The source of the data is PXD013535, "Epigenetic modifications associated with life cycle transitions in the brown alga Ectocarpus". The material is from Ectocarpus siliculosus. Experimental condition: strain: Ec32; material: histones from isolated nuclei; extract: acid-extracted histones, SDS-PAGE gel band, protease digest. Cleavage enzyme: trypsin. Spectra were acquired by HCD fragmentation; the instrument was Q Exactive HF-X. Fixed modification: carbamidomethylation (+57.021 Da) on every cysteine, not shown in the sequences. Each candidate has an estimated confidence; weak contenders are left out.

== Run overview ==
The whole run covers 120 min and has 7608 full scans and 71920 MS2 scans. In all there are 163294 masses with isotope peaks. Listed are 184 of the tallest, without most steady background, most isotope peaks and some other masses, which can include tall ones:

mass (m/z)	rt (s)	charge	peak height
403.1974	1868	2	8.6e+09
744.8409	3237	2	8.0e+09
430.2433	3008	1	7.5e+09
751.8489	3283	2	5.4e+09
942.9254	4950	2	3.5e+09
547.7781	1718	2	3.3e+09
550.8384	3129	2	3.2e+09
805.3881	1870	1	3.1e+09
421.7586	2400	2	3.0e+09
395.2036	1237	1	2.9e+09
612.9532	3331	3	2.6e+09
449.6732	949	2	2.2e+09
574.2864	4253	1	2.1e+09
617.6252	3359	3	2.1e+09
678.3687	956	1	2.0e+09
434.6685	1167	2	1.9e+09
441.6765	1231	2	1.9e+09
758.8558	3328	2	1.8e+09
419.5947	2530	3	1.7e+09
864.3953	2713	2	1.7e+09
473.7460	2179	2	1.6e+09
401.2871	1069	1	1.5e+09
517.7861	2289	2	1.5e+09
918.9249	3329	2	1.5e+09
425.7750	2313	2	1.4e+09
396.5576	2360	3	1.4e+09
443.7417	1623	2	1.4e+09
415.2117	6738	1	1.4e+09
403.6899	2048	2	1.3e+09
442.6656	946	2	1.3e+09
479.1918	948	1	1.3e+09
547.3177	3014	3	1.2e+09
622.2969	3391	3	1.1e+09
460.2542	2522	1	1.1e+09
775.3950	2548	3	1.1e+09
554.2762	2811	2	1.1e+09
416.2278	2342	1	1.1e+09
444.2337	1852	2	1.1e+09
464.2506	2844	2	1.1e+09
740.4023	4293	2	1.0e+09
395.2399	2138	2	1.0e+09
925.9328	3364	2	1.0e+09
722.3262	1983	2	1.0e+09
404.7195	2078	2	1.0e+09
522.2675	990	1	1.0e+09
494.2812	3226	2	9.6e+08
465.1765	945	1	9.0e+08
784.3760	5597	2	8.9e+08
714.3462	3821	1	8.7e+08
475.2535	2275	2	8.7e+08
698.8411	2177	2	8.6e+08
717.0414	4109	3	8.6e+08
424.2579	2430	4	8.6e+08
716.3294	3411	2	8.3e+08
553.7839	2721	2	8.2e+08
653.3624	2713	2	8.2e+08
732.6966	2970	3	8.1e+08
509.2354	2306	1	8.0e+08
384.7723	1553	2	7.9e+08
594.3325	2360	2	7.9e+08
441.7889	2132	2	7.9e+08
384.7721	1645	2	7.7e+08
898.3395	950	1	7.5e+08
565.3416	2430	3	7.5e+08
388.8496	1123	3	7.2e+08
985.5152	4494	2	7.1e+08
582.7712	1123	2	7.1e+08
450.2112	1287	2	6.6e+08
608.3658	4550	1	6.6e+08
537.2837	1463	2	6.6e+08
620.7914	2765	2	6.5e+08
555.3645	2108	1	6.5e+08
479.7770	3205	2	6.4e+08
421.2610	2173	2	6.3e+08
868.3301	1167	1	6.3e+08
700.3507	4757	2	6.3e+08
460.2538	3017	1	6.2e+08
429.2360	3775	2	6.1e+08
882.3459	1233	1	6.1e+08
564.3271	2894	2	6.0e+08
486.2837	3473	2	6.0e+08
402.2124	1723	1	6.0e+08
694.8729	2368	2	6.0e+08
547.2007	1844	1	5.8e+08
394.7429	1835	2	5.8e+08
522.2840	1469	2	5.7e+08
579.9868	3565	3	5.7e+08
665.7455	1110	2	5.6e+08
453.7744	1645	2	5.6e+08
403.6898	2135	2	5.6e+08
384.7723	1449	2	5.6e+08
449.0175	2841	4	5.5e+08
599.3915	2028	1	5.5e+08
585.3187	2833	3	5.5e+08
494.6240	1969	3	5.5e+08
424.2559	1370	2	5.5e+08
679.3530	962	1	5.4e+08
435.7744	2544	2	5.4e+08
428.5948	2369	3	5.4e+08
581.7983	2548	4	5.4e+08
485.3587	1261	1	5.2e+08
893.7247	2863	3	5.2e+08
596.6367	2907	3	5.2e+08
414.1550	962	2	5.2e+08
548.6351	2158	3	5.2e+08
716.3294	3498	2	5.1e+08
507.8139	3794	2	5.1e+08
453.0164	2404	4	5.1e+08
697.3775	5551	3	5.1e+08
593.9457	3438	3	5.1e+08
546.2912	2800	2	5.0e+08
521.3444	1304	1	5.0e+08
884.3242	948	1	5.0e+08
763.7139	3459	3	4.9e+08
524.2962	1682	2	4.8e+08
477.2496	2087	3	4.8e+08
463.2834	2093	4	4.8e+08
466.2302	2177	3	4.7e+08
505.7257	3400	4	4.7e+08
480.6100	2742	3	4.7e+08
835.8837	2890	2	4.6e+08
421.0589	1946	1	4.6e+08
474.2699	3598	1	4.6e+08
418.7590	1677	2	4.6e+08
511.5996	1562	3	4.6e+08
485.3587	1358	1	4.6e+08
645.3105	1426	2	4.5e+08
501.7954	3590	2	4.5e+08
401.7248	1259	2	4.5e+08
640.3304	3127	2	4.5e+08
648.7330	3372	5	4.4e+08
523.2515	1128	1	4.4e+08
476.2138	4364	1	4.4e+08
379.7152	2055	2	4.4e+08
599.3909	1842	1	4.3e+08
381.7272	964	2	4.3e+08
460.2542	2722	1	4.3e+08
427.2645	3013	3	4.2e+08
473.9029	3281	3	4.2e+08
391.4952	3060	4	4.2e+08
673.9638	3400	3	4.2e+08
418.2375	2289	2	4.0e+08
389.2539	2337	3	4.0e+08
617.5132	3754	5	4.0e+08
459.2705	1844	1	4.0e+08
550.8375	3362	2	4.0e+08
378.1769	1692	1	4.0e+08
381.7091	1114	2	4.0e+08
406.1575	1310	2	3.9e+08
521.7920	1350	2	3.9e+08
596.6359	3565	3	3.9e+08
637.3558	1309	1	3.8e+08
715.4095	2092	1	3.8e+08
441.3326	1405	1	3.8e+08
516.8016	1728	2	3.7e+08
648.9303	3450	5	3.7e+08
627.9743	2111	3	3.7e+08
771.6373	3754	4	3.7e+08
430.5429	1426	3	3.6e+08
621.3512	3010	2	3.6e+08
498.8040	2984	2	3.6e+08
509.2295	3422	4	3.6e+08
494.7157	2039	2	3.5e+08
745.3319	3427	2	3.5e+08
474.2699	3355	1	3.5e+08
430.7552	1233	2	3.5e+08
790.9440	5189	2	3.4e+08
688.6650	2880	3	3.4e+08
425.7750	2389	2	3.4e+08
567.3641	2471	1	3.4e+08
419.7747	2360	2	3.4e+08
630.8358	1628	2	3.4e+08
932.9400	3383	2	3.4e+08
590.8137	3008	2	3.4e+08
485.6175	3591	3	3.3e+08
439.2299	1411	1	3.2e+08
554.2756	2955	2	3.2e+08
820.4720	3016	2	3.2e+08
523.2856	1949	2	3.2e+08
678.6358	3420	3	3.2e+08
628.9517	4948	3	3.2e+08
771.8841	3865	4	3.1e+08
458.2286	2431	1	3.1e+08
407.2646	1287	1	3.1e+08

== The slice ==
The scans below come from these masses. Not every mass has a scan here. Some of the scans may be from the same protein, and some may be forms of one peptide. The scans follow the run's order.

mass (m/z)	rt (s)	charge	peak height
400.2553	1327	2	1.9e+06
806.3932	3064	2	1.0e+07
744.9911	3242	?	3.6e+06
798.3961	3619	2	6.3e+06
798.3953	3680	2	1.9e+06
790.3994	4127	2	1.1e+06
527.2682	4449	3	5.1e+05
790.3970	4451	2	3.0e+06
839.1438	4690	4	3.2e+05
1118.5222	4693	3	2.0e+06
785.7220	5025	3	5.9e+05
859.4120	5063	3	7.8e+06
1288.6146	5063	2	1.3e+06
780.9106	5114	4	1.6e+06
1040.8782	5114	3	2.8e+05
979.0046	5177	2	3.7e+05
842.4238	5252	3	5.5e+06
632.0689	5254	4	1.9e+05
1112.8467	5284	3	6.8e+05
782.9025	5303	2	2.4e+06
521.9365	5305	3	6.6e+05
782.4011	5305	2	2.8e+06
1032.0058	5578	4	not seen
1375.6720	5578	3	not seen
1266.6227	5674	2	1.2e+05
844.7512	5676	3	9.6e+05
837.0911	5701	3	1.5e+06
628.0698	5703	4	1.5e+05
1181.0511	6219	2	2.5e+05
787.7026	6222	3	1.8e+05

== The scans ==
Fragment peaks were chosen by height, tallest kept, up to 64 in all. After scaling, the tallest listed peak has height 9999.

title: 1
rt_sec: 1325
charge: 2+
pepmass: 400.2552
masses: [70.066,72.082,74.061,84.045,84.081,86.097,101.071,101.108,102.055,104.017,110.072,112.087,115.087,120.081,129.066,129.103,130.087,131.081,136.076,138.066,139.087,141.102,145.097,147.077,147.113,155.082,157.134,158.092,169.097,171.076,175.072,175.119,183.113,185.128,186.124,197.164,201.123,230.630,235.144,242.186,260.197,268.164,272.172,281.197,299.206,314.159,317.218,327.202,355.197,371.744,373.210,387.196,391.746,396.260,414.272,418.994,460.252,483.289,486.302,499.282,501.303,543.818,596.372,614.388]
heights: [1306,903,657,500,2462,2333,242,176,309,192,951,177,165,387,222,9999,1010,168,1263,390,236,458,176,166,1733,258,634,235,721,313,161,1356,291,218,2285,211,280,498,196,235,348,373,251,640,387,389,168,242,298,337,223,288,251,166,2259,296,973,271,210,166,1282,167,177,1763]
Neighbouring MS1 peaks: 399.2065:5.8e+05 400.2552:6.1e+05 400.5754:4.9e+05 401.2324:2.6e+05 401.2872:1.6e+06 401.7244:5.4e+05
Peaks accounted for: y1 = 147.113 | y2 = 260.197 | y3 = 317.218 | y4 = 414.272 | y5 = 501.303 | y6 = 614.388 | y7^2 = 371.744 | b2 = 186.124 | b3 = 299.206 | b5 = 483.289 | b7^2 = 327.202 | y1-18 = 129.103 | y1-17 = 130.087 | y2-18 = 242.186 | y4-18 = 396.260 | y6-18 = 596.372 | b2-17 = 169.097 | b3-18 = 281.197 | prec-17^2 = 391.746 | int PGL = 268.164 | int LSPG = 355.197 | Imm-P = 70.066 | Imm-K-17 = 84.081 | Imm-L/I = 86.097 | Imm-K = 101.108
Sequences that fit:
  GKLSPGLK - 99%
Protein: Light harvesting complex protein (LHCP29, D7FPU8)

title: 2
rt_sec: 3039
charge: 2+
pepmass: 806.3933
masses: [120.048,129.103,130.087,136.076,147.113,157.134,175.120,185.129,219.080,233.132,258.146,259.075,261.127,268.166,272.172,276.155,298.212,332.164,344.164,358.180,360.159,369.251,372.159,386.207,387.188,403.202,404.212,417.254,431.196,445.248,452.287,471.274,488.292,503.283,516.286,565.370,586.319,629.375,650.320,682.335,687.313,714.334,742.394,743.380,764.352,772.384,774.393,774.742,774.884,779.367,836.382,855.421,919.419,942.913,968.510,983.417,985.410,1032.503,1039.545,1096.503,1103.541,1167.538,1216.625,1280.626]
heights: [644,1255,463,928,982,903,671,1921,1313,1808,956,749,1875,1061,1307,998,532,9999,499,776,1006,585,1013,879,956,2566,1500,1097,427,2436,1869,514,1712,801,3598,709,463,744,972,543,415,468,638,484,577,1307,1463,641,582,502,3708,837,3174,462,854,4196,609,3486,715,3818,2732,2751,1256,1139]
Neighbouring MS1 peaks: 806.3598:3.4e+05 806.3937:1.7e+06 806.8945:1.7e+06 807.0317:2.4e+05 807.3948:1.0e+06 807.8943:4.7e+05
Peaks accounted for: y1 = 147.113 | y2 = 276.155 | y3 = 404.212 | y4 = 503.283 | y8 = 983.417 | y9 = 1096.503 | y10 = 1167.538 | y11 = 1280.626 | y12^2 = 714.334 | b2 = 185.129 | b3 = 332.164 | b4 = 445.248 | b5 = 516.286 | b6 = 629.375 | y1-18 = 129.103 | y1-17 = 130.087 | y2-18 = 258.146 | y3-18 = 386.207 | y3-17 = 387.188 | y12-64^2 = 682.335 | b3-64 = 268.166 | b5-64 = 452.287 | b6-64 = 565.370 | b7-18 = 742.394 | a2 = 157.134 | a4 = 417.254 | a5 = 488.292 | prec-64^2 = 774.393 | int AM(+15.99) = 219.080 | int M(+15.99)L-28 = 233.132 | int M(+15.99)L = 261.127 | int LAI = 298.212 | int AM(+15.99)LA = 403.202 | int IMGE = 431.196
Sequences that fit:
  LAM(+15.99)LAIMGEM(+31.99)VQEK - 65%
  LAM(+15.99)LAIM(+31.99)GEMVQEK - 20%
  other - 15%
Localization is not certain.
Protein: Light harvesting complex protein (LHCP29, D7FPU8)

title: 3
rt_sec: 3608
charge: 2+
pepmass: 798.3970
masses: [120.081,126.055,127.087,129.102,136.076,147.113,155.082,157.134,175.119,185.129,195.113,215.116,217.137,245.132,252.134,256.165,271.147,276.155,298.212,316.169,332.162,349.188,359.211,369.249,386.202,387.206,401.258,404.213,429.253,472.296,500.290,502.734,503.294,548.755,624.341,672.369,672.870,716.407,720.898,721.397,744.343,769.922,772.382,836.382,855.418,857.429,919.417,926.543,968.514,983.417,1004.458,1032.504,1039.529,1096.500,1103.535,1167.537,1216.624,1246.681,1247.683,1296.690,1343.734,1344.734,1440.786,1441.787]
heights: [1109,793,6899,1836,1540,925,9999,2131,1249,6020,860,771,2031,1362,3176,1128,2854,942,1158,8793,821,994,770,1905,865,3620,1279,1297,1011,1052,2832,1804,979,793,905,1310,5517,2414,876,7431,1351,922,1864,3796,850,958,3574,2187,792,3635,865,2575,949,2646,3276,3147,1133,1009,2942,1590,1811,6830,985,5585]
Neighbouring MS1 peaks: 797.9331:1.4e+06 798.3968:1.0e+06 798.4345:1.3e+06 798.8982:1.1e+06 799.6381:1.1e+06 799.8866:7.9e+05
Peaks accounted for: y1 = 147.113 | y2 = 276.155 | y3 = 404.213 | y7 = 836.382 | y8 = 983.417 | y9 = 1096.500 | y9^2 = 548.755 | y10 = 1167.537 | b2 = 185.129 | b3 = 316.169 | b4 = 429.253 | b5 = 500.290 | y1-18 = 129.102 | y3-18 = 386.202 | y7-64 = 772.382 | y8-64 = 919.417 | y9-64 = 1032.504 | y10-64 = 1103.535 | y11-64 = 1216.624 | a2 = 157.134 | a4 = 401.258 | a5 = 472.296 | int LAI = 298.212 | int AIM(+15.99) = 332.162 | int AMLA = 387.206
Sequences that fit:
  LAMLAIM(+15.99)GEM(+15.99)VQEK - 99%
Protein: Light harvesting complex protein (LHCP29, D7FPU8)
Probably mixed in: GPPPPTGEAQYVILR (2+, m/z 797.93): b2 = 155.082 | y1 = 175.119 | b3 = 252.134 | b4 = 349.188 | y11 = 1246.681 | y12 = 1343.734 | y13 = 1440.786

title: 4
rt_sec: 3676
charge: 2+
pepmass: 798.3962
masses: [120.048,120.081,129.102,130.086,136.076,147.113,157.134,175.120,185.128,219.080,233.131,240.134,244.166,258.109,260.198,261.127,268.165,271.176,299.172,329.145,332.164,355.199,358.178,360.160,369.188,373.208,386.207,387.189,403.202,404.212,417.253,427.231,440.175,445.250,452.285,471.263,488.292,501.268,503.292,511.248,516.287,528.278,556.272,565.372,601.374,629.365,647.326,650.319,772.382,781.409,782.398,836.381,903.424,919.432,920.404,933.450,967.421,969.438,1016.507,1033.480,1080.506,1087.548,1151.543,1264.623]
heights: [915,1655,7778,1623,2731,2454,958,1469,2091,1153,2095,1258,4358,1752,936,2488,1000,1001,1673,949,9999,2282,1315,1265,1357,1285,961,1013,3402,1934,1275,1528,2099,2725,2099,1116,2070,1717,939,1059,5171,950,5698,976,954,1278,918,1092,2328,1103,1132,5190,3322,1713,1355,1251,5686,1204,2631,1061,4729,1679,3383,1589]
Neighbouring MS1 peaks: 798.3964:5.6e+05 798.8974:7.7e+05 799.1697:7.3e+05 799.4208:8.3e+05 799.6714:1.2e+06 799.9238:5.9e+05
Same precursor as scan 3. A modification may sit on another residue here, which would move the fragments between the two sites. Shared peaks include scan 3's b2, y1, y3 and y7.
Peaks accounted for: y1 = 147.113 | y3 = 404.212 | y5 = 650.319 | y7 = 836.381 | y8 = 967.421 | y9 = 1080.506 | y10 = 1151.543 | y11 = 1264.623 | b2 = 185.128 | b3 = 332.164 | b4 = 445.250 | b5 = 516.287 | b6 = 629.365 | y1-18 = 129.102 | y1-17 = 130.086 | y3-18 = 386.207 | y3-17 = 387.189 | y7-64 = 772.382 | y8-64 = 903.424 | y9-64 = 1016.507 | y10-64 = 1087.548 | b3-64 = 268.165 | b4-18 = 427.231 | b5-64 = 452.285 | b6-64 = 565.372 | a2 = 157.134 | a4 = 417.253 | a5 = 488.292 | a6 = 601.374 | int AM(+15.99)LA = 403.202
Sequences that fit:
  LAM(+15.99)LAIMGEM(+15.99)VQEK - 99%
Protein: Light harvesting complex protein (LHCP29, D7FPU8)

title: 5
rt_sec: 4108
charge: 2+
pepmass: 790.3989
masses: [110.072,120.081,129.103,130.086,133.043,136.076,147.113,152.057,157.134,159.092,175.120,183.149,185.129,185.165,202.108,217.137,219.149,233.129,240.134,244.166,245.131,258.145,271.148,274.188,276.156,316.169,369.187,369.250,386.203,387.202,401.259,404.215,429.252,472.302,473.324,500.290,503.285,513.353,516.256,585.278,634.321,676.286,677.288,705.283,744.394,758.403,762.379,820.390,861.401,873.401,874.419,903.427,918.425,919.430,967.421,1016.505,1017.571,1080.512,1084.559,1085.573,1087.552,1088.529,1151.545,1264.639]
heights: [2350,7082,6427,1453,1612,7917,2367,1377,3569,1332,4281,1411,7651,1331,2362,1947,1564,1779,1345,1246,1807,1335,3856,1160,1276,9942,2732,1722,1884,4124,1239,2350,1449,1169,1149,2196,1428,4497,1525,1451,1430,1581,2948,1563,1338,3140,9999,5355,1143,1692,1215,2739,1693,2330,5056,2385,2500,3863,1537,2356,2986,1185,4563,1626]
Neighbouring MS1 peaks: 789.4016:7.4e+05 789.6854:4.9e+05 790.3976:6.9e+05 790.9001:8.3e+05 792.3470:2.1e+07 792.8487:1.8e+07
Relative to scan 4, the neutral mass is about 15.99 Da lighter. The peaks in common include scan 4's b2, y1, y3, y8, y9, y10 and y11. Moved by the same mass: scan 4's b3 to 316.169, b4 to 429.252, b5 to 500.290, y5 to 634.321, y7 to 820.390.
Peaks accounted for: y1 = 147.113 | y2 = 276.156 | y3 = 404.215 | y4 = 503.285 | y5 = 634.321 | y7 = 820.390 | y8 = 967.421 | y9 = 1080.512 | y10 = 1151.545 | y11 = 1264.639 | b2 = 185.129 | b3 = 316.169 | b4 = 429.252 | b5 = 500.290 | y1-18 = 129.103 | y1-17 = 130.086 | y2-18 = 258.145 | y3-18 = 386.203 | y8-64 = 903.427 | y9-64 = 1016.505 | y10-64 = 1087.552 | a2 = 157.134 | a4 = 401.259 | prec-64^2 = 758.403
Sequences that fit:
  LAMLAIM(+15.99)GEMVQEK - 99%
Protein: Light harvesting complex protein (LHCP29, D7FPU8)

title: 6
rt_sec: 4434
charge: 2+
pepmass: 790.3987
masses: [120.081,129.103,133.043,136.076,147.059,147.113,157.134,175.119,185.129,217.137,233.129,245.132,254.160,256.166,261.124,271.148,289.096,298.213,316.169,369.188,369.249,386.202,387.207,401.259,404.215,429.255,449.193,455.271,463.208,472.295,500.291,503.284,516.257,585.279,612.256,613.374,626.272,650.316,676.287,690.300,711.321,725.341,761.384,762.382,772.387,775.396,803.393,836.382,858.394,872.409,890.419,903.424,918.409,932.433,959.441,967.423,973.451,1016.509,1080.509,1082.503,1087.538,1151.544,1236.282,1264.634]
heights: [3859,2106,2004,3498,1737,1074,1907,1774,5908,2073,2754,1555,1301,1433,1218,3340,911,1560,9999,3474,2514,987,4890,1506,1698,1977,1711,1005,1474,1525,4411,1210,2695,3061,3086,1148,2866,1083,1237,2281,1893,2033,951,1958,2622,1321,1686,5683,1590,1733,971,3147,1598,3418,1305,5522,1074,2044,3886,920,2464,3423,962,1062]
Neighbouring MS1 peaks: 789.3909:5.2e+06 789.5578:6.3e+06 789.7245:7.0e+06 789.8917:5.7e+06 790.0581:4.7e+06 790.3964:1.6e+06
Same precursor as scan 5, but 5 min later. A modification may sit on another residue here, which would move the fragments between the two sites. Recurring here: that scan's b5, y1, y3, y4, y8, y9, y10 and y11.
Peaks accounted for: y1 = 147.113 | y3 = 404.215 | y4 = 503.284 | y5 = 650.316 | y7 = 836.382 | y8 = 967.423 | y9 = 1080.509 | y10 = 1151.544 | y11 = 1264.634 | b2 = 185.129 | b3 = 316.169 | b4 = 429.255 | b5 = 500.291 | b6 = 613.374 | y1-18 = 129.103 | y3-18 = 386.202 | y7-64 = 772.387 | y8-64 = 903.424 | y9-64 = 1016.509 | y13-17^2 = 725.341 | a2 = 157.134 | a4 = 401.259 | a5 = 472.295 | int LAI = 298.213 | int AMLA = 387.207
Sequences that fit:
  LAMLAIMGEM(+15.99)VQEK - 99%
Protein: Light harvesting complex protein (LHCP29, D7FPU8)

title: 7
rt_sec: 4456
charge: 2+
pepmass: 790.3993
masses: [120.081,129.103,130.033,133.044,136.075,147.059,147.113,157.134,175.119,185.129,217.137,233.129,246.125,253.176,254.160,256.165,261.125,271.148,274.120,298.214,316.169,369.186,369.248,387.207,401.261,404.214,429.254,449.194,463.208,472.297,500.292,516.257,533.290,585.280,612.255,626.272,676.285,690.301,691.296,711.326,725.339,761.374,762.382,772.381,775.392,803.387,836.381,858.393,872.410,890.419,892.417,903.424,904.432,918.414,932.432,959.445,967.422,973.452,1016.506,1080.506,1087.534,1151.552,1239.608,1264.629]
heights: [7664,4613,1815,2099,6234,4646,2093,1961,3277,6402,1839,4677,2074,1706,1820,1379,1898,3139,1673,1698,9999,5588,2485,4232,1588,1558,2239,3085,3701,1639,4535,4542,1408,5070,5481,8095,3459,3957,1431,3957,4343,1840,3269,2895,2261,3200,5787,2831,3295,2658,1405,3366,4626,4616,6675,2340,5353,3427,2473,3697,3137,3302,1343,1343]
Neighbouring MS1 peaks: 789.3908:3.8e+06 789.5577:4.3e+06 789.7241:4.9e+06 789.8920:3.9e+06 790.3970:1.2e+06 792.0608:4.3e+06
Same precursor as scan 5, but 6 min later. A modification may sit on another residue here, which would move the fragments between the two sites. The peaks in common include that scan's b4, b5, y1, y3, y8, y9, y10 and y11.
Peaks accounted for: y1 = 147.113 | y3 = 404.214 | y7 = 836.381 | y8 = 967.422 | y9 = 1080.506 | y10 = 1151.552 | y11 = 1264.629 | b2 = 185.129 | b3 = 316.169 | b4 = 429.254 | b5 = 500.292 | y1-18 = 129.103 | y7-64 = 772.381 | y8-64 = 903.424 | y9-64 = 1016.506 | y13-17^2 = 725.339 | a2 = 157.134 | a4 = 401.261 | a5 = 472.297 | int LAI = 298.214 | int AMLA = 387.207
Sequences that fit:
  LAMLAIMGEM(+15.99)VQEK - 99%
Protein: Light harvesting complex protein (LHCP29, D7FPU8)

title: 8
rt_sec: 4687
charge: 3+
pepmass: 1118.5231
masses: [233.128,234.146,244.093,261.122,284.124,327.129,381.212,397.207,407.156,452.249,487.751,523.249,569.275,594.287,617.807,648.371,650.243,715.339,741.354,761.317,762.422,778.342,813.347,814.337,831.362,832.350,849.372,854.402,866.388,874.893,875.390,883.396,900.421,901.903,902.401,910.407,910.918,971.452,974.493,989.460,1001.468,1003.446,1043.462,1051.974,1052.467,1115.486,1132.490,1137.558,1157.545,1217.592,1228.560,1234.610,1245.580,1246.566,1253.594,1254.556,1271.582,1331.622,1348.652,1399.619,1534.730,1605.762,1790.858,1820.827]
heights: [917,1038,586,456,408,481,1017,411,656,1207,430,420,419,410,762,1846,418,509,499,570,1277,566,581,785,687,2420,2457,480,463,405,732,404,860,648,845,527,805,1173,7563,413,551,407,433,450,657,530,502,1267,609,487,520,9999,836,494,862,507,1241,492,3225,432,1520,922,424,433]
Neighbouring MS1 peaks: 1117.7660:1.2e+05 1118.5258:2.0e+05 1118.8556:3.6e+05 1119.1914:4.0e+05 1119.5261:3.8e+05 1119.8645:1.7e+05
Peaks accounted for: y2 = 234.146 | y3 = 381.212 | y4 = 452.249 | y6 = 648.371 | y7 = 762.422 | y9 = 974.493 | y9^2 = 487.751 | y10 = 1137.558 | y11 = 1234.610 | y11^2 = 617.807 | y12 = 1348.652 | y13 = 1534.730 | y14 = 1605.762 | y16 = 1790.858 | b2 = 244.093 | b3 = 407.156 | b5 = 650.243 | b6 = 778.342 | b7 = 849.372 | b9 = 1003.446 | b10 = 1132.490 | b11 = 1245.580 | b16^2 = 874.893 | b17^2 = 910.407 | y11-17 = 1217.592 | y12-17 = 1331.622 | b6-17 = 761.317 | b7-18 = 831.362 | b7-17 = 832.350 | b13-17 = 1399.619 | b16-17^2 = 866.388 | b17-17^2 = 901.903 | b19-17^2 = 1051.974 | int PY-28 = 233.128 | int PY = 261.122 | int PGE = 284.124 | int PDN = 327.129 | int PGEL = 397.207 | int PDNPV = 523.249 | int PDNPVA = 594.287 | b16^2 M+1 = 875.390 | b17-17^2 M+1 = 902.401 | b19-17^2 M+1 = 1052.467
Sequences that fit:
  QDYENKAPGELGNFGQAWNPYPDNPVAFSK - 99%
Protein: Light harvesting complex protein (LHCP29, D7FPU8)

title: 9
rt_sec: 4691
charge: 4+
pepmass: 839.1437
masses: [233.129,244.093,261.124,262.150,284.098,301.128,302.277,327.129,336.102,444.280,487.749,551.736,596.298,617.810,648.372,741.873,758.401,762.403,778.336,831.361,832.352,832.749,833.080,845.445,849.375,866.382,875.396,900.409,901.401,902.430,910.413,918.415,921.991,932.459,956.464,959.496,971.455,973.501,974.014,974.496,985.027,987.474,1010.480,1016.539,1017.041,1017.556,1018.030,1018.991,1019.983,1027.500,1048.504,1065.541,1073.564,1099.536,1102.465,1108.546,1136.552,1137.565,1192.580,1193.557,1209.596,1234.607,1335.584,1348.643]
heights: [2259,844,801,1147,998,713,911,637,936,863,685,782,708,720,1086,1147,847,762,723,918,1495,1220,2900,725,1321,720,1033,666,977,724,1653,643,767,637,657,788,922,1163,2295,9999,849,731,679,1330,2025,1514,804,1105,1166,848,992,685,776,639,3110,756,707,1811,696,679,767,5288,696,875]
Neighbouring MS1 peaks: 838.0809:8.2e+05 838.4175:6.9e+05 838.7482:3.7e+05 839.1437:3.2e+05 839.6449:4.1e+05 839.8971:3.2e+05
The same neutral mass as scan 8, at another charge and at about the same time. Shared peaks include that scan's b17^2, y6, y9, y9^2, y10, y11, y11^2 and y12.
Peaks accounted for: y6 = 648.372 | y7 = 762.403 | y9 = 974.496 | y9^2 = 487.749 | y10 = 1137.565 | y11 = 1234.607 | y11^2 = 617.810 | y12 = 1348.643 | b2 = 244.093 | b6 = 778.336 | b7 = 849.375 | b17^2 = 910.413 | b7-18 = 831.361 | b7-17 = 832.352 | b16-17^2 = 866.382 | b17-18^2 = 901.401 | int PDN = 327.129
Sequences that fit:
  QDYENKAPGELGNFGQAWNPYPDNPVAFSK - 90%
Protein: Light harvesting complex protein (LHCP29, D7FPU8)

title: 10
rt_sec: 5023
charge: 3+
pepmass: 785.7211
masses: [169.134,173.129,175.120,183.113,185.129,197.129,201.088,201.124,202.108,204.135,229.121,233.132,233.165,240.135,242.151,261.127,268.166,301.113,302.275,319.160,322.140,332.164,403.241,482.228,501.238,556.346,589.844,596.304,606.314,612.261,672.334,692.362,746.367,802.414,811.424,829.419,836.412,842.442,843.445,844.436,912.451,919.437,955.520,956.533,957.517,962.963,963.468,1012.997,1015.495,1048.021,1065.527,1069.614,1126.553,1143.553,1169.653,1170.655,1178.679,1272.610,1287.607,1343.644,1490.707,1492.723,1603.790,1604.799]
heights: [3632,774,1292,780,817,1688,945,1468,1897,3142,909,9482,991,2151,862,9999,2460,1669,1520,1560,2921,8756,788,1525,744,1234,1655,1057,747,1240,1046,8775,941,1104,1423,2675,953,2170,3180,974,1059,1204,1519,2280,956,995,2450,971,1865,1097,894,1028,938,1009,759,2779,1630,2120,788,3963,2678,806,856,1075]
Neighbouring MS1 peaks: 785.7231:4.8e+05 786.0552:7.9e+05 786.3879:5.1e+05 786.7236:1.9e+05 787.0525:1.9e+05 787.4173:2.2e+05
Peaks accounted for: y2 = 204.135 | y3 = 319.160 | y4 = 482.228 | y6 = 692.362 | y7 = 829.419 | y8 = 1015.495 | y9 = 1143.553 | y10 = 1272.610 | y11 = 1343.644 | y11^2 = 672.334 | y12 = 1490.707 | y13 = 1603.790 | y13^2 = 802.414 | y15^2 = 912.451 | y16^2 = 962.963 | y18^2 = 1048.021 | b2 = 261.127 | b3 = 332.164 | y7-18 = 811.424 | y9-17 = 1126.553 | b2-64 = 197.129 | b3-64 = 268.166 | b10-18 = 1065.527 | a2 = 233.132 | int VT-28 = 173.129 | int VT-18 = 183.113 | int LA = 185.129 | int AE = 201.088 | int VT = 201.124 | int TGY = 322.140 | y13 M+1 = 1604.799
Sequences that fit:
  M(+15.99)LAVTGYLFAEQWHPLYDGK - 99%
Protein: Light harvesting complex protein (LHCP29, D7FPU8)

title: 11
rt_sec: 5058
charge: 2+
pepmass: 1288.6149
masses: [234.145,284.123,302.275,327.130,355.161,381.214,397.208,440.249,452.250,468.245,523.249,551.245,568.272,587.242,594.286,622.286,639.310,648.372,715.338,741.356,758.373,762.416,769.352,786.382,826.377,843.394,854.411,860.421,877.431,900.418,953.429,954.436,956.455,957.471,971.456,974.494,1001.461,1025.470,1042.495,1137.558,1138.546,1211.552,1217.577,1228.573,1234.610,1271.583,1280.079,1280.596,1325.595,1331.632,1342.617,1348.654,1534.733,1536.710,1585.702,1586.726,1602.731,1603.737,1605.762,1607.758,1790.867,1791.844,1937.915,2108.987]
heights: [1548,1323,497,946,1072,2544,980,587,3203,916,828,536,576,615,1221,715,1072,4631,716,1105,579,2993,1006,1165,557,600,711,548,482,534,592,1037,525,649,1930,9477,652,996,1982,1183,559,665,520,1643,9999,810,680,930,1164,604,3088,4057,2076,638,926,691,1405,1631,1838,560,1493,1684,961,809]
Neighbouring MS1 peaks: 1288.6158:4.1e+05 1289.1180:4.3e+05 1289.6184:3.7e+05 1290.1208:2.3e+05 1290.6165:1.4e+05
Against scan 9, the neutral mass is about 777.33 Da lighter. Recurring here: that scan's y6, y7, y9, y10, y11 and y12.
Peaks accounted for: y2 = 234.145 | y3 = 381.214 | y4 = 452.250 | y6 = 648.372 | y7 = 762.416 | y9 = 974.494 | y10 = 1137.558 | y11 = 1234.610 | y12 = 1348.654 | y13 = 1534.733 | y14 = 1605.762 | y17 = 1937.915 | y19 = 2108.987 | b4 = 355.161 | b5 = 468.245 | b7 = 639.310 | b8 = 786.382 | b9 = 843.394 | b10 = 971.456 | b11 = 1042.495 | b12 = 1228.573 | b13 = 1342.617 | b15 = 1602.731 | y8-17 = 860.421 | y9-17 = 957.471 | y11-17 = 1217.577 | y12-17 = 1331.632 | b7-17 = 622.286 | b8-17 = 769.352 | b9-17 = 826.377 | b10-17 = 954.436 | b11-17 = 1025.470 | b12-17 = 1211.552 | b13-17 = 1325.595 | b15-17 = 1585.702 | a5 = 440.249 | int PGE = 284.123 | int PDN = 327.130 | int PGEL = 397.208 | int PDNPV = 523.249 | int PGELGN = 568.272 | int PYPDN = 587.242 | int PDNPVA = 594.286 | b15 M+1 = 1603.737
Sequences that fit:
  APGELGNFGQAWNPYPDNPVAFSK - 99%
Protein: Light harvesting complex protein (LHCP29, D7FPU8)

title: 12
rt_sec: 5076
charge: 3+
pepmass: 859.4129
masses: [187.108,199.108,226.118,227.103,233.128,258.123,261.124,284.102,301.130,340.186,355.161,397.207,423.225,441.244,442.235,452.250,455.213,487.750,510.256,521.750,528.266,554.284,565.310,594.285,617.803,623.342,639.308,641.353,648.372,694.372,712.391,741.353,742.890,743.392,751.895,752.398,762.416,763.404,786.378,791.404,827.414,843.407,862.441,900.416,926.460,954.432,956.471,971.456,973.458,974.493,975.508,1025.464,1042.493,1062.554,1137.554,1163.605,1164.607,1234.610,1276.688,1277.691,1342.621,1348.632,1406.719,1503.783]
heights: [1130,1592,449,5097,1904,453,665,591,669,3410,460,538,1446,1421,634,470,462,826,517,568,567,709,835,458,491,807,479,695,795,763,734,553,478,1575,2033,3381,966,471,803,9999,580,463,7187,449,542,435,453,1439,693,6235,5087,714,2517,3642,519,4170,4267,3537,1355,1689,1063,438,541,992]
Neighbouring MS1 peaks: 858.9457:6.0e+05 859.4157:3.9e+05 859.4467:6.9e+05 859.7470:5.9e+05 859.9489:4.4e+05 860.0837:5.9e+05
Same neutral mass as scan 11, in a different charge state and at about the same time. The peaks in common include that scan's b11, b13, y4, y6, y7, y9, y10 and y11.
Peaks accounted for: y4 = 452.250 | y6 = 648.372 | y7 = 762.416 | y9 = 974.493 | y9^2 = 487.750 | y10 = 1137.554 | y11 = 1234.610 | y11^2 = 617.803 | b3 = 226.118 | b4 = 355.161 | b7 = 639.308 | b8 = 786.378 | b10 = 971.456 | b11 = 1042.493 | b13 = 1342.621 | b10-17 = 954.432 | b11-17 = 1025.464 | int PGEL = 397.207 | int PDNPVA = 594.285
Sequences that fit:
  APGELGNFGQAWNPYPDNPVAFSK - 99%
Protein: Light harvesting complex protein (LHCP29, D7FPU8)
Probably mixed in: DVPELTSLAPEGSVFR (2+, m/z 858.95): b5 = 554.284 | y5 = 565.310 | y7 = 791.404 | y8 = 862.441 | y10 = 1062.554 | y11 = 1163.605 | y12 = 1276.688

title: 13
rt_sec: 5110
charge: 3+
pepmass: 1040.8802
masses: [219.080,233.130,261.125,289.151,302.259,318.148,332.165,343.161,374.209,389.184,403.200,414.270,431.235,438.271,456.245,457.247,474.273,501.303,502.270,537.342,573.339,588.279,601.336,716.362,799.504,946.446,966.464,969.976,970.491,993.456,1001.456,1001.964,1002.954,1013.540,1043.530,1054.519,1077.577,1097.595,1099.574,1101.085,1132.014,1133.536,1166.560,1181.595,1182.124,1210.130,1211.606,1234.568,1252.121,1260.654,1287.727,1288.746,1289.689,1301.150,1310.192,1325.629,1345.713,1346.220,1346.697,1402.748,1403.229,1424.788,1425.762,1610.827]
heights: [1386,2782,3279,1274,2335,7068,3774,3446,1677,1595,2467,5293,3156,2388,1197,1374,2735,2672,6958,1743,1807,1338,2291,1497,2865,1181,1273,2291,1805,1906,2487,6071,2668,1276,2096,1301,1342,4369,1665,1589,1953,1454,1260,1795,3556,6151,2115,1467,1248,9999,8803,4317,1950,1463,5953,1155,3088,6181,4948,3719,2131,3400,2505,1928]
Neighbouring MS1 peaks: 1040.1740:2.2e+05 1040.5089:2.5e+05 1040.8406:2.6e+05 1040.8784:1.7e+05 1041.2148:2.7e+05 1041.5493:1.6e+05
Peaks accounted for: y4 = 414.270 | y5 = 501.303 | y8 = 799.504 | y10 = 1077.577 | y12 = 1287.727 | y13 = 1424.788 | y18^2 = 1043.530 | y20^2 = 1181.595 | y21^2 = 1210.130 | y22^2 = 1260.654 | y23^2 = 1310.192 | y24^2 = 1345.713 | b3 = 318.148 | b4 = 431.235 | b5 = 502.270 | b6 = 601.336 | y22-17^2 = 1252.121 | b5-64 = 438.271 | b6-64 = 537.342 | a5 = 474.273 | a6 = 573.339 | int AM(+15.99) = 219.080 | int M(+15.99)L-28 = 233.130 | int M(+15.99)L = 261.125 | int AM(+15.99)L = 332.165 | int PLY = 374.209 | int AM(+15.99)LA = 403.200 | y24^2 M+1 = 1346.220
Sequences that fit:
  VAM(+15.99)LAVTGYLFAEQWHPLYDGKLSPGLK - 90%
Protein: Light harvesting complex protein (LHCP29, D7FPU8)

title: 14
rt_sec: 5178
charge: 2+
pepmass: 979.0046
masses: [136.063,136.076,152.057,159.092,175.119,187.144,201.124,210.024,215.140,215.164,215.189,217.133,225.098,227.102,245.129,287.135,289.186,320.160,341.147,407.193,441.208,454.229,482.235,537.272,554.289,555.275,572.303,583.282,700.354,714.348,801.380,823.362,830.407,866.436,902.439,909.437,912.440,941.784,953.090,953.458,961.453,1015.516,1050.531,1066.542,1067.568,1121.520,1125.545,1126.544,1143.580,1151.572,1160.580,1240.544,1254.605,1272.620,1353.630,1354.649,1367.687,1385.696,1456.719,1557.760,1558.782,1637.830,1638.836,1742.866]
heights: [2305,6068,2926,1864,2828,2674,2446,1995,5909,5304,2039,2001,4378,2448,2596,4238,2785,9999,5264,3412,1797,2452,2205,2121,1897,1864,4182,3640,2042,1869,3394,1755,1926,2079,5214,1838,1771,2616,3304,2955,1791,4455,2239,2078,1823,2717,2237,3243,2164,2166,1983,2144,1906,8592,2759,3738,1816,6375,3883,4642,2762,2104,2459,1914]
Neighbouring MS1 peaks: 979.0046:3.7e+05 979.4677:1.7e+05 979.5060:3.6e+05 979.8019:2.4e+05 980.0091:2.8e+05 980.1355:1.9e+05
Peaks accounted for: y3 = 320.160 | y4 = 407.193 | y7 = 714.348 | y8 = 801.380 | y9 = 902.439 | y10 = 1015.516 | y11 = 1143.580 | y12 = 1272.620 | y13 = 1385.696 | y14 = 1456.719 | y15 = 1557.760 | y17 = 1742.866 | b2 = 215.140 | b6 = 572.303 | b16 = 1637.830 | y11-17 = 1126.544 | y12-18 = 1254.605 | y13-18 = 1367.687 | b6-18 = 554.289 | b6-17 = 555.275 | a2 = 187.144 | int LS = 201.124 | int PF-28 = 217.133 | int PF = 245.129 | int TGQ = 287.135 | b16 M+1 = 1638.836
Sequences that fit:
  LTGQTAIEQLTSGHLSPFG - 99%
Protein: Light harvesting complex protein (LHCP29, D7FPU8)

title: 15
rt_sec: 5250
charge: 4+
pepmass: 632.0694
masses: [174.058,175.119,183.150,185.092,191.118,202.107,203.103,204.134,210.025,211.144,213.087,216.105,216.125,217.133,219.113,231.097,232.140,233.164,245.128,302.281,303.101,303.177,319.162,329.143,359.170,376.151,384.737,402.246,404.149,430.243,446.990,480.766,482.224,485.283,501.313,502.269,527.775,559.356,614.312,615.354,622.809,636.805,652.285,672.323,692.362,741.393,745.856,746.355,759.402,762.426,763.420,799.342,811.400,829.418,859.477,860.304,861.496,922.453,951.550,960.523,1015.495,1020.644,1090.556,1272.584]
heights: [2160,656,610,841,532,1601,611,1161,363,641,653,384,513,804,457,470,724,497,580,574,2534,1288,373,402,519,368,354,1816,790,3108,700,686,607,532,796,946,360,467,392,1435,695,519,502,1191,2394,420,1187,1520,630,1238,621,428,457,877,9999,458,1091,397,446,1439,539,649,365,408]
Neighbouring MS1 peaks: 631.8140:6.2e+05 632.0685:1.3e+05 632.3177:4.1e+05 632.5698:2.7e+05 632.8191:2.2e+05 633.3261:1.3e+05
Compared with scan 10, this peptide measures about 170.11 Da heavier. Shared peaks include scan 10's y2, y3, y4, y6, y7, y8, y10 and y11^2. Shifted by that mass: scan 10's b3 to 502.269 (b5 here).
Peaks accounted for: y2 = 204.134 | y3 = 319.162 | y4 = 482.224 | y6 = 692.362 | y7 = 829.418 | y8 = 1015.495 | y10 = 1272.584 | y10^2 = 636.805 | y11^2 = 672.323 | y12^2 = 745.856 | b5 = 502.269 | b8 = 759.402 | b9 = 922.453 | y7-18 = 811.400 | b8-18 = 741.393 | y12^2 M+1 = 746.355
Sequences that fit:
  VAM(+15.99)LAVTGYLFAEQWHPLYDGK - 99%
Protein: Light harvesting complex protein (LHCP29, D7FPU8)

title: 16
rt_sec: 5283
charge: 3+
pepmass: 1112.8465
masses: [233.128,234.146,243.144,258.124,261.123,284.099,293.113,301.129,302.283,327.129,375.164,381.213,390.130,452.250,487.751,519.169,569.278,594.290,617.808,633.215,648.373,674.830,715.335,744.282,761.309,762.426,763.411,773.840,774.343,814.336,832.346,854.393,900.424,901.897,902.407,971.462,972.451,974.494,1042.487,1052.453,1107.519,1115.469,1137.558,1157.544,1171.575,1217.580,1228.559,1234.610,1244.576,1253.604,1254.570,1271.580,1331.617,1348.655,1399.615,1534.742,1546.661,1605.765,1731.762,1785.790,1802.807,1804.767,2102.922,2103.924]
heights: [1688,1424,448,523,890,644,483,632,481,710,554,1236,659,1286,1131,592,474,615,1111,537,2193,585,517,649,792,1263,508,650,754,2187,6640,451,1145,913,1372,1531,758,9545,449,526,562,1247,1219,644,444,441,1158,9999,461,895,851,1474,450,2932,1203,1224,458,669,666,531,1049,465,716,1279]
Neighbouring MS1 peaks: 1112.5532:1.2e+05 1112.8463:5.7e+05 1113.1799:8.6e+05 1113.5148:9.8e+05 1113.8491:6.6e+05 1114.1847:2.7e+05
Compared with scan 9, the neutral mass is about 17.03 Da lighter. Recurring here: that scan's y6, y9, y9^2, y10, y11, y11^2 and y12. Shifted by that mass, divided by the ion's charge: that scan's b6 to 761.309, b7 to 832.346, b17^2 to 901.897.
Peaks accounted for: y2 = 234.146 | y3 = 381.213 | y4 = 452.250 | y6 = 648.373 | y9 = 974.494 | y9^2 = 487.751 | y10 = 1137.558 | y10^2 = 569.278 | y11 = 1234.610 | y11^2 = 617.808 | y12 = 1348.655 | y12^2 = 674.830 | y13 = 1534.742 | y14 = 1605.765 | b3 = 390.130 | b4 = 519.169 | b5 = 633.215 | b6 = 761.309 | b7 = 832.346 | b10 = 1115.469 | b11 = 1228.559 | b13 = 1399.615 | b14^2 = 773.840 | b16 = 1731.762 | b17 = 1802.807 | b17^2 = 901.897 | b19 = 2102.922 | y11-17 = 1217.580 | y12-17 = 1331.617 | y23-17^2 = 1244.576 | b6-17 = 744.282 | b7-18 = 814.336 | b17-17 = 1785.790 | int PY-28 = 233.128 | int NK = 243.144 | int AW = 258.124 | int PY = 261.123 | int YE = 293.113 | int WN = 301.129 | int PDN = 327.129 | int NPY = 375.164 | int PDNPVA = 594.290 | b14^2 M+1 = 774.343 | b19 M+1 = 2103.924
Sequences that fit:
  (-17.03)-QDYENKAPGELGNFGQAWNPYPDNPVAFSK - 99%
Protein: Light harvesting complex protein (LHCP29, D7FPU8)

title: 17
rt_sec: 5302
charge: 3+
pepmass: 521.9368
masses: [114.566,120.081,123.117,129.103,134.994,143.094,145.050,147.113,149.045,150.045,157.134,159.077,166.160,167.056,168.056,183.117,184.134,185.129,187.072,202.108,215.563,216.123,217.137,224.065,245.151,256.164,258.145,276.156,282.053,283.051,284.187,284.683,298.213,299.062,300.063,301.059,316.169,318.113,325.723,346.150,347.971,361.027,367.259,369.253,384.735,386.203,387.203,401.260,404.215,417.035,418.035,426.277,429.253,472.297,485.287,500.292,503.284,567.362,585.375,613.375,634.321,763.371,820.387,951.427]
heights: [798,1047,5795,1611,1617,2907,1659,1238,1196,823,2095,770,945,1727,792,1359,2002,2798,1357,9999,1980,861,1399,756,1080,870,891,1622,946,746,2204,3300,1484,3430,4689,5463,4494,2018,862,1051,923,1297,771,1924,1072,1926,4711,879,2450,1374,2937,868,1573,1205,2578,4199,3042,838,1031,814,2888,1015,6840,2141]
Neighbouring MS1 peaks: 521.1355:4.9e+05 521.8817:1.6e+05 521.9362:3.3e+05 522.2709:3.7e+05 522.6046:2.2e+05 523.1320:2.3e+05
Against scan 6, this peptide measures about 15.99 Da lighter. The peaks in common include scan 6's b2, b3, b4, b5, b6, y1, y3 and y4. Shifted by that mass: that scan's y5 to 634.321, y7 to 820.387, y8 to 951.427.
Peaks accounted for: y1 = 147.113 | y2 = 276.156 | y3 = 404.215 | y4 = 503.284 | y5 = 634.321 | y6 = 763.371 | y7 = 820.387 | y8 = 951.427 | b2 = 185.129 | b3 = 316.169 | b4 = 429.253 | b5 = 500.292 | b6 = 613.375 | y1-18 = 129.103 | y2-18 = 258.145 | y3-18 = 386.203 | a2 = 157.134 | a4 = 401.260 | a5 = 472.297 | int LAI = 298.213 | int MGE = 318.113
Sequences that fit:
  LAMLAIMGEMVQEK - 99%
Protein: Light harvesting complex protein (LHCP29, D7FPU8)

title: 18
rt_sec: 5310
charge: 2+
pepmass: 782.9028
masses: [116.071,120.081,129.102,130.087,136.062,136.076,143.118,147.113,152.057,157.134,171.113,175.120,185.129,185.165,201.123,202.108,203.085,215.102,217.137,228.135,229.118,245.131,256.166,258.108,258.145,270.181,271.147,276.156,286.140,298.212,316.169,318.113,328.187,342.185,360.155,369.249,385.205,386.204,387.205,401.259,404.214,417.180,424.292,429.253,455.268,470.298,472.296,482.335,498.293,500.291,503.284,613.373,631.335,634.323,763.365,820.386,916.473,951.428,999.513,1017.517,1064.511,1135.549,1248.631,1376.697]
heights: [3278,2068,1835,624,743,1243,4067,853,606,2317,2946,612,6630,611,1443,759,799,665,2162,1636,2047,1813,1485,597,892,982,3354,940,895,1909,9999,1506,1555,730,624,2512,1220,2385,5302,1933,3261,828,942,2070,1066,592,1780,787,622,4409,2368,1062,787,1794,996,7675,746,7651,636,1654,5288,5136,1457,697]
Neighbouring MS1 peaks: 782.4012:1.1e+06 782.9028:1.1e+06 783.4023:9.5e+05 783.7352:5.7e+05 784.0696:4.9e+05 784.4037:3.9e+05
Peaks accounted for: y1 = 147.113 | y2 = 276.156 | y3 = 404.214 | y4 = 503.284 | y5 = 634.323 | y6 = 763.365 | y7 = 820.386 | y8 = 951.428 | y9 = 1064.511 | y10 = 1135.549 | y11 = 1248.631 | b2 = 185.129 | b3 = 316.169 | b4 = 429.253 | b5 = 500.291 | b6 = 613.373 | y1-18 = 129.102 | y1-17 = 130.087 | y2-18 = 258.145 | y3-18 = 386.204 | a2 = 157.134 | a4 = 401.259 | a5 = 472.296 | int AM = 203.085 | int ML-28 = 217.137 | int VQ = 228.135 | int ML = 245.131 | int QE = 258.108 | int LAI = 298.212 | int MGE = 318.113 | int AMLA = 387.205 | int GEMV = 417.180
Sequences that fit:
  LAMLAIMGEMVQEK isolated at M+1 - 99%
Protein: Light harvesting complex protein (LHCP29, D7FPU8)

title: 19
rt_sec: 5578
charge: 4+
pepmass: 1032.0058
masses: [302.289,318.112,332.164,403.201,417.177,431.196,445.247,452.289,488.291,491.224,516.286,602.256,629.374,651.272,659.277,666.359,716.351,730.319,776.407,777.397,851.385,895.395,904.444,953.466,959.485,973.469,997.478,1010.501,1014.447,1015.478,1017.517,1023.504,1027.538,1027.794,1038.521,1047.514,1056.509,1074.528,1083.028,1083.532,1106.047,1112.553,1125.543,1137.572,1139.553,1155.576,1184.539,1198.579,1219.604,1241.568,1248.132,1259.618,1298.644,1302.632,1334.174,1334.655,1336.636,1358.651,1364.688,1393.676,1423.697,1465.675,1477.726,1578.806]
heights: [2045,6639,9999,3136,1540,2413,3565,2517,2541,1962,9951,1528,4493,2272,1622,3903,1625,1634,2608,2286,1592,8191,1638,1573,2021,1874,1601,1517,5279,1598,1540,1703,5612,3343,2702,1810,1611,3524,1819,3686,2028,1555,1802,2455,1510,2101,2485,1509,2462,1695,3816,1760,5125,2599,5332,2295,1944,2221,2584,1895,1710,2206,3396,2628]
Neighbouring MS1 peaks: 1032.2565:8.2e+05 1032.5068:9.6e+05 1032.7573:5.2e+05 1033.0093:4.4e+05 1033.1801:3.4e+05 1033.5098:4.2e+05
Peaks accounted for: y7 = 651.272 | y9 = 895.395 | b3 = 332.164 | b4 = 445.247 | b5 = 516.286 | b6 = 629.374 | b12 = 1336.636 | b13 = 1465.675 | b16^2 = 904.444 | b19^2 = 1047.514 | b20^2 = 1083.028 | b5-64 = 452.289 | b19-18^2 = 1038.521 | b20-17^2 = 1074.528 | b23-17^2 = 1259.618 | a5 = 488.291 | int MGE = 318.112 | int AM(+15.99)LA = 403.201 | int PFGD = 417.177 | int IMGE = 431.196 | int PFGDGQ = 602.256 | b20^2 M+1 = 1083.532
Sequences that fit:
  LAM(+15.99)LAIMGEM(+31.99)VQEKLTGQTAIEQLTSGHLSPFGDGQGAF - 30%
  LAM(+15.99)LAIM(+31.99)GEMVQEKLTGQTAIEQLTSGHLSPFGDGQGAF - 5%
  other - 65%
Localization is not certain.
Protein: Light harvesting complex protein (LHCP29, D7FPU8), if the peptide is right

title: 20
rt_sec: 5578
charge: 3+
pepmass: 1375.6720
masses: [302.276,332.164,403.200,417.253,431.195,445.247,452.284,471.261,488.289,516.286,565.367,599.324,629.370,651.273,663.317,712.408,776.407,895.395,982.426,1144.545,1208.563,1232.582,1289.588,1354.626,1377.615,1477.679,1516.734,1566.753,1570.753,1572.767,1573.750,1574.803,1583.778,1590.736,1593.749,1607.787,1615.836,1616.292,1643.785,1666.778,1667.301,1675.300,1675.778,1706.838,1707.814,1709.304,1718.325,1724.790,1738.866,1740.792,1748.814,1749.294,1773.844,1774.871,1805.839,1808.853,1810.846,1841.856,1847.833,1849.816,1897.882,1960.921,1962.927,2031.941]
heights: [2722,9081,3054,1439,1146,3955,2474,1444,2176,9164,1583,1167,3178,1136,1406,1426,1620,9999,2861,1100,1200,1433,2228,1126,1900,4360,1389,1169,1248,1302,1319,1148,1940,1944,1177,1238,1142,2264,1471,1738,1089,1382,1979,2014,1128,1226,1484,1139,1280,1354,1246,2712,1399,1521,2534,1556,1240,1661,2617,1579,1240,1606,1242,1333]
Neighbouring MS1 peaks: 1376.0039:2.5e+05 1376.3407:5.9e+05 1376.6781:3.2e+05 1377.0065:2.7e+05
Peaks accounted for: y7 = 651.273 | y9 = 895.395 | y10 = 982.426 | y12 = 1232.582 | y13 = 1289.588 | y15 = 1477.679 | y16 = 1590.736 | y18 = 1847.833 | y19 = 1960.921 | y20 = 2031.941 | y32^2 = 1667.301 | y33^2 = 1748.814 | b3 = 332.164 | b4 = 445.247 | b5 = 516.286 | b6 = 629.370 | b11 = 1208.563 | b14 = 1593.749 | b15 = 1706.838 | b30^2 = 1615.836 | y16-18 = 1572.767 | y16-17 = 1573.750 | b5-64 = 452.284 | b6-64 = 565.367 | a4 = 417.253 | a5 = 488.289 | int AM(+15.99)LA = 403.200
Sequences that fit:
  LAM(+15.99)LAIM(+31.99)GEMVQEKLTGQTAIEQLTSGHLSPFGDGQGAF - 35%
  other - 65%
Protein: Light harvesting complex protein (LHCP29, D7FPU8), if the peptide is right

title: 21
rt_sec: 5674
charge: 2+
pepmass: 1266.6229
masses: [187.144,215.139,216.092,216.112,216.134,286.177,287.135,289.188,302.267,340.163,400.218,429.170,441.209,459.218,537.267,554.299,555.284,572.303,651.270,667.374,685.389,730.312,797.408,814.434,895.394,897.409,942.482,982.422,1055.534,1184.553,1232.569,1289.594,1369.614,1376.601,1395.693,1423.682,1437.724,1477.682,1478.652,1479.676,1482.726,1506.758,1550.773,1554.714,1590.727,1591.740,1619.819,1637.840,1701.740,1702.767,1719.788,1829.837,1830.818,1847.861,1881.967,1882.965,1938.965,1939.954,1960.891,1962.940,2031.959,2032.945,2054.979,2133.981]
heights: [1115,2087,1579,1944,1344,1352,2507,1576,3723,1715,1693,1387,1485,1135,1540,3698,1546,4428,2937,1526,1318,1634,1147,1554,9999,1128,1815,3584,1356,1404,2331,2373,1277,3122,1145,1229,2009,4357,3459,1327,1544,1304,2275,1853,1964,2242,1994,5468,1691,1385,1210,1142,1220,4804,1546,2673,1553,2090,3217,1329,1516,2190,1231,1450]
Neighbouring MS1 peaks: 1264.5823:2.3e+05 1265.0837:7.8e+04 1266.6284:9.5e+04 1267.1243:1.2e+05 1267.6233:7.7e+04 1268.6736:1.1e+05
Relative to scan 14, this peptide measures about 575.24 Da heavier. The peaks in common include that scan's b2, b6 and b16. Shifted by that mass: that scan's y3 to 895.394 (y9 here), y4 to 982.422 (y10 here), y7 to 1289.594 (y13 here), y8 to 1376.601 (y14 here), y9 to 1477.682 (y15 here).
Peaks accounted for: y7 = 651.270 | y9 = 895.394 | y10 = 982.422 | y12 = 1232.569 | y13 = 1289.594 | y14 = 1376.601 | y15 = 1477.682 | y16 = 1590.727 | y18 = 1847.861 | y20 = 2031.959 | b2 = 215.139 | b4 = 400.218 | b6 = 572.303 | b7 = 685.389 | b8 = 814.434 | b9 = 942.482 | b14 = 1437.724 | b16 = 1637.840 | b18 = 1881.967 | b19 = 1938.965 | y18-18 = 1829.837 | y18-17 = 1830.818 | b6-18 = 554.299 | b6-17 = 555.284 | b7-18 = 667.374 | b8-17 = 797.408 | b16-18 = 1619.819 | a2 = 187.144 | int TAI = 286.177 | int TGQ = 287.135 | y16 M+1 = 1591.740 | b18 M+1 = 1882.965 | b19 M+1 = 1939.954
Sequences that fit:
  LTGQTAIEQLTSGHLSPFGDGQGAF - 99%
Protein: Light harvesting complex protein (LHCP29, D7FPU8)

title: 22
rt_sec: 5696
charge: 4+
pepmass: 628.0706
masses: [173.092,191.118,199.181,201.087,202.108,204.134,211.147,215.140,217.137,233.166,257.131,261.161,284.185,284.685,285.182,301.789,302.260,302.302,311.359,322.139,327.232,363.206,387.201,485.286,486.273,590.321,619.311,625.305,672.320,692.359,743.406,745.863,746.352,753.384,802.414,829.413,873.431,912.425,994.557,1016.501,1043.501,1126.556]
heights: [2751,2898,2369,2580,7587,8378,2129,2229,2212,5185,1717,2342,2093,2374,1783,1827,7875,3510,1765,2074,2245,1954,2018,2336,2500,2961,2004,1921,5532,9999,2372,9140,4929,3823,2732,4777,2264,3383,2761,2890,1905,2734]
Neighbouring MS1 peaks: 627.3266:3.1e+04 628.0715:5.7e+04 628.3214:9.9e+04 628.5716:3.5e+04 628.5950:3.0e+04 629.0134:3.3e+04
Compared with scan 15, this peptide measures about 16.00 Da lighter. The peaks in common include that scan's y2, y6, y7, y11^2 and y12^2. Moved by the same mass: scan 15's b5 to 486.273, b8 to 743.406.
Peaks accounted for: y2 = 204.134 | y6 = 692.359 | y7 = 829.413 | y11^2 = 672.320 | y12^2 = 745.863 | y13^2 = 802.414 | y15^2 = 912.425 | b5 = 486.273 | b8 = 743.406 | int TGY = 322.139
Sequences that fit:
  VAMLAVTGYLFAEQWHPLYDGK - 90%
Protein: Light harvesting complex protein (LHCP29, D7FPU8)

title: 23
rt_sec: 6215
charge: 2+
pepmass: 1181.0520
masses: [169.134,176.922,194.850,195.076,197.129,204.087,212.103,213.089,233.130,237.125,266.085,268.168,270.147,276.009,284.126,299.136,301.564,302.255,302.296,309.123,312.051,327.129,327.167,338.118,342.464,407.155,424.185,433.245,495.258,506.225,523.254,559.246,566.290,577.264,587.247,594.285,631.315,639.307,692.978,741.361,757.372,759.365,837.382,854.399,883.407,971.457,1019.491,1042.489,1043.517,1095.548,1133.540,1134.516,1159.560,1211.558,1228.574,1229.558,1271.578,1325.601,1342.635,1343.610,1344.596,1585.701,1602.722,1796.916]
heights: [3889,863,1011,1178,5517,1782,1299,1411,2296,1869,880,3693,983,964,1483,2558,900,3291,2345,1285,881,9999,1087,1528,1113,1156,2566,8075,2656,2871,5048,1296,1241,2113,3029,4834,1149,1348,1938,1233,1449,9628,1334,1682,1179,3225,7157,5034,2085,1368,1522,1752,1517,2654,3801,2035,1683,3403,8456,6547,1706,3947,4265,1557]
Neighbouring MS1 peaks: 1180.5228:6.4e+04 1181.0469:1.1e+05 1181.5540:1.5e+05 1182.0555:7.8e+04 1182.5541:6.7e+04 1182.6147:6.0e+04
Compared with scan 11, this peptide measures about 215.13 Da lighter. Recurring here: that scan's b7, b10, b11, b12, b13 and b15. Shifted by that mass: that scan's y4 to 237.125 (y2 here), y6 to 433.245 (y4 here), y9 to 759.365 (y7 here), y11 to 1019.491 (y9 here), y12 to 1133.540 (y10 here).
Peaks accounted for: y2 = 237.125 | y4 = 433.245 | y7 = 759.365 | y9 = 1019.491 | y10 = 1133.540 | b7 = 639.307 | b10 = 971.457 | b11 = 1042.489 | b12 = 1228.574 | b13 = 1342.635 | b15 = 1602.722 | y7-18 = 741.361 | b12-17 = 1211.558 | b13-17 = 1325.601 | b15-17 = 1585.701 | int PGE = 284.126 | int PDN = 327.129 | int PDNP = 424.185 | int PDNPV = 523.254 | int PYPDN = 587.247 | int PDNPVA = 594.285
Sequences that fit:
  APGELGNFGQAWNPYPDNPVAF - 90%
Protein: Light harvesting complex protein (LHCP29, D7FPU8)

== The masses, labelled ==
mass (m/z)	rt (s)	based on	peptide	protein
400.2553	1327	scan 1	GKLSPGLK	LHCP29
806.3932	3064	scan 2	LAM(+15.99)LAIMGEM(+31.99)VQEK (site uncertain)	LHCP29
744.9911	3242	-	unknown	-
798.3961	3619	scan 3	LAMLAIM(+15.99)GEM(+15.99)VQEK	LHCP29
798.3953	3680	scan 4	LAM(+15.99)LAIMGEM(+15.99)VQEK	LHCP29
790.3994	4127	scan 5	LAMLAIM(+15.99)GEMVQEK	LHCP29
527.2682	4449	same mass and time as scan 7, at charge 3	LAMLAIMGEM(+15.99)VQEK	LHCP29
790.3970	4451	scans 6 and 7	LAMLAIMGEM(+15.99)VQEK	LHCP29
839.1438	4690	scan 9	QDYENKAPGELGNFGQAWNPYPDNPVAFSK	LHCP29
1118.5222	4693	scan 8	QDYENKAPGELGNFGQAWNPYPDNPVAFSK	LHCP29
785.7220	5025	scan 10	M(+15.99)LAVTGYLFAEQWHPLYDGK	LHCP29
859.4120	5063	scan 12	APGELGNFGQAWNPYPDNPVAFSK	LHCP29
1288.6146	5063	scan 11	APGELGNFGQAWNPYPDNPVAFSK	LHCP29
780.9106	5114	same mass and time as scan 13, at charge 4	VAM(+15.99)LAVTGYLFAEQWHPLYDGKLSPGLK	LHCP29
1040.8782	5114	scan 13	VAM(+15.99)LAVTGYLFAEQWHPLYDGKLSPGLK	LHCP29
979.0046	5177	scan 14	LTGQTAIEQLTSGHLSPFG	LHCP29
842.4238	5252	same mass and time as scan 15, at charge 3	VAM(+15.99)LAVTGYLFAEQWHPLYDGK	LHCP29
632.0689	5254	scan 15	VAM(+15.99)LAVTGYLFAEQWHPLYDGK	LHCP29
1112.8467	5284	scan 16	(-17.03)-QDYENKAPGELGNFGQAWNPYPDNPVAFSK	LHCP29
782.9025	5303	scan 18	LAMLAIMGEMVQEK isolated at M+1	LHCP29
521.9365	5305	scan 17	LAMLAIMGEMVQEK	LHCP29
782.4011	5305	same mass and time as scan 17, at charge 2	LAMLAIMGEMVQEK	LHCP29
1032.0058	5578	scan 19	LAM(+15.99)LAIMGEM(+31.99)VQEKLTGQTAIEQLTSGHLSPFGDGQGAF (only a guess)	LHCP29, if the peptide is right
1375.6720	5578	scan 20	LAM(+15.99)LAIM(+31.99)GEMVQEKLTGQTAIEQLTSGHLSPFGDGQGAF (only a guess)	LHCP29, if the peptide is right
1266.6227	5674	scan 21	LTGQTAIEQLTSGHLSPFGDGQGAF	LHCP29
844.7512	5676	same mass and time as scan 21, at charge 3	LTGQTAIEQLTSGHLSPFGDGQGAF	LHCP29
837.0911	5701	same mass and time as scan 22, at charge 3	VAMLAVTGYLFAEQWHPLYDGK	LHCP29
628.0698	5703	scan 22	VAMLAVTGYLFAEQWHPLYDGK	LHCP29
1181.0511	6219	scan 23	APGELGNFGQAWNPYPDNPVAF	LHCP29
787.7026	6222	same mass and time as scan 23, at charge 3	APGELGNFGQAWNPYPDNPVAF	LHCP29

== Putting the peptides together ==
- Scans 1, 2, 3, 4, 5, 6, 7, 8, 9, 10, 11, 12, 13, 14, 15, 16, 17, 18, 21, 22 and 23: 10 peptides of Light harvesting complex protein (LHCP29, D7FPU8). These scans cover residues 84-111, 138-167 and 178-216 of its 216 residues. Scans 19 and 20 may belong here too.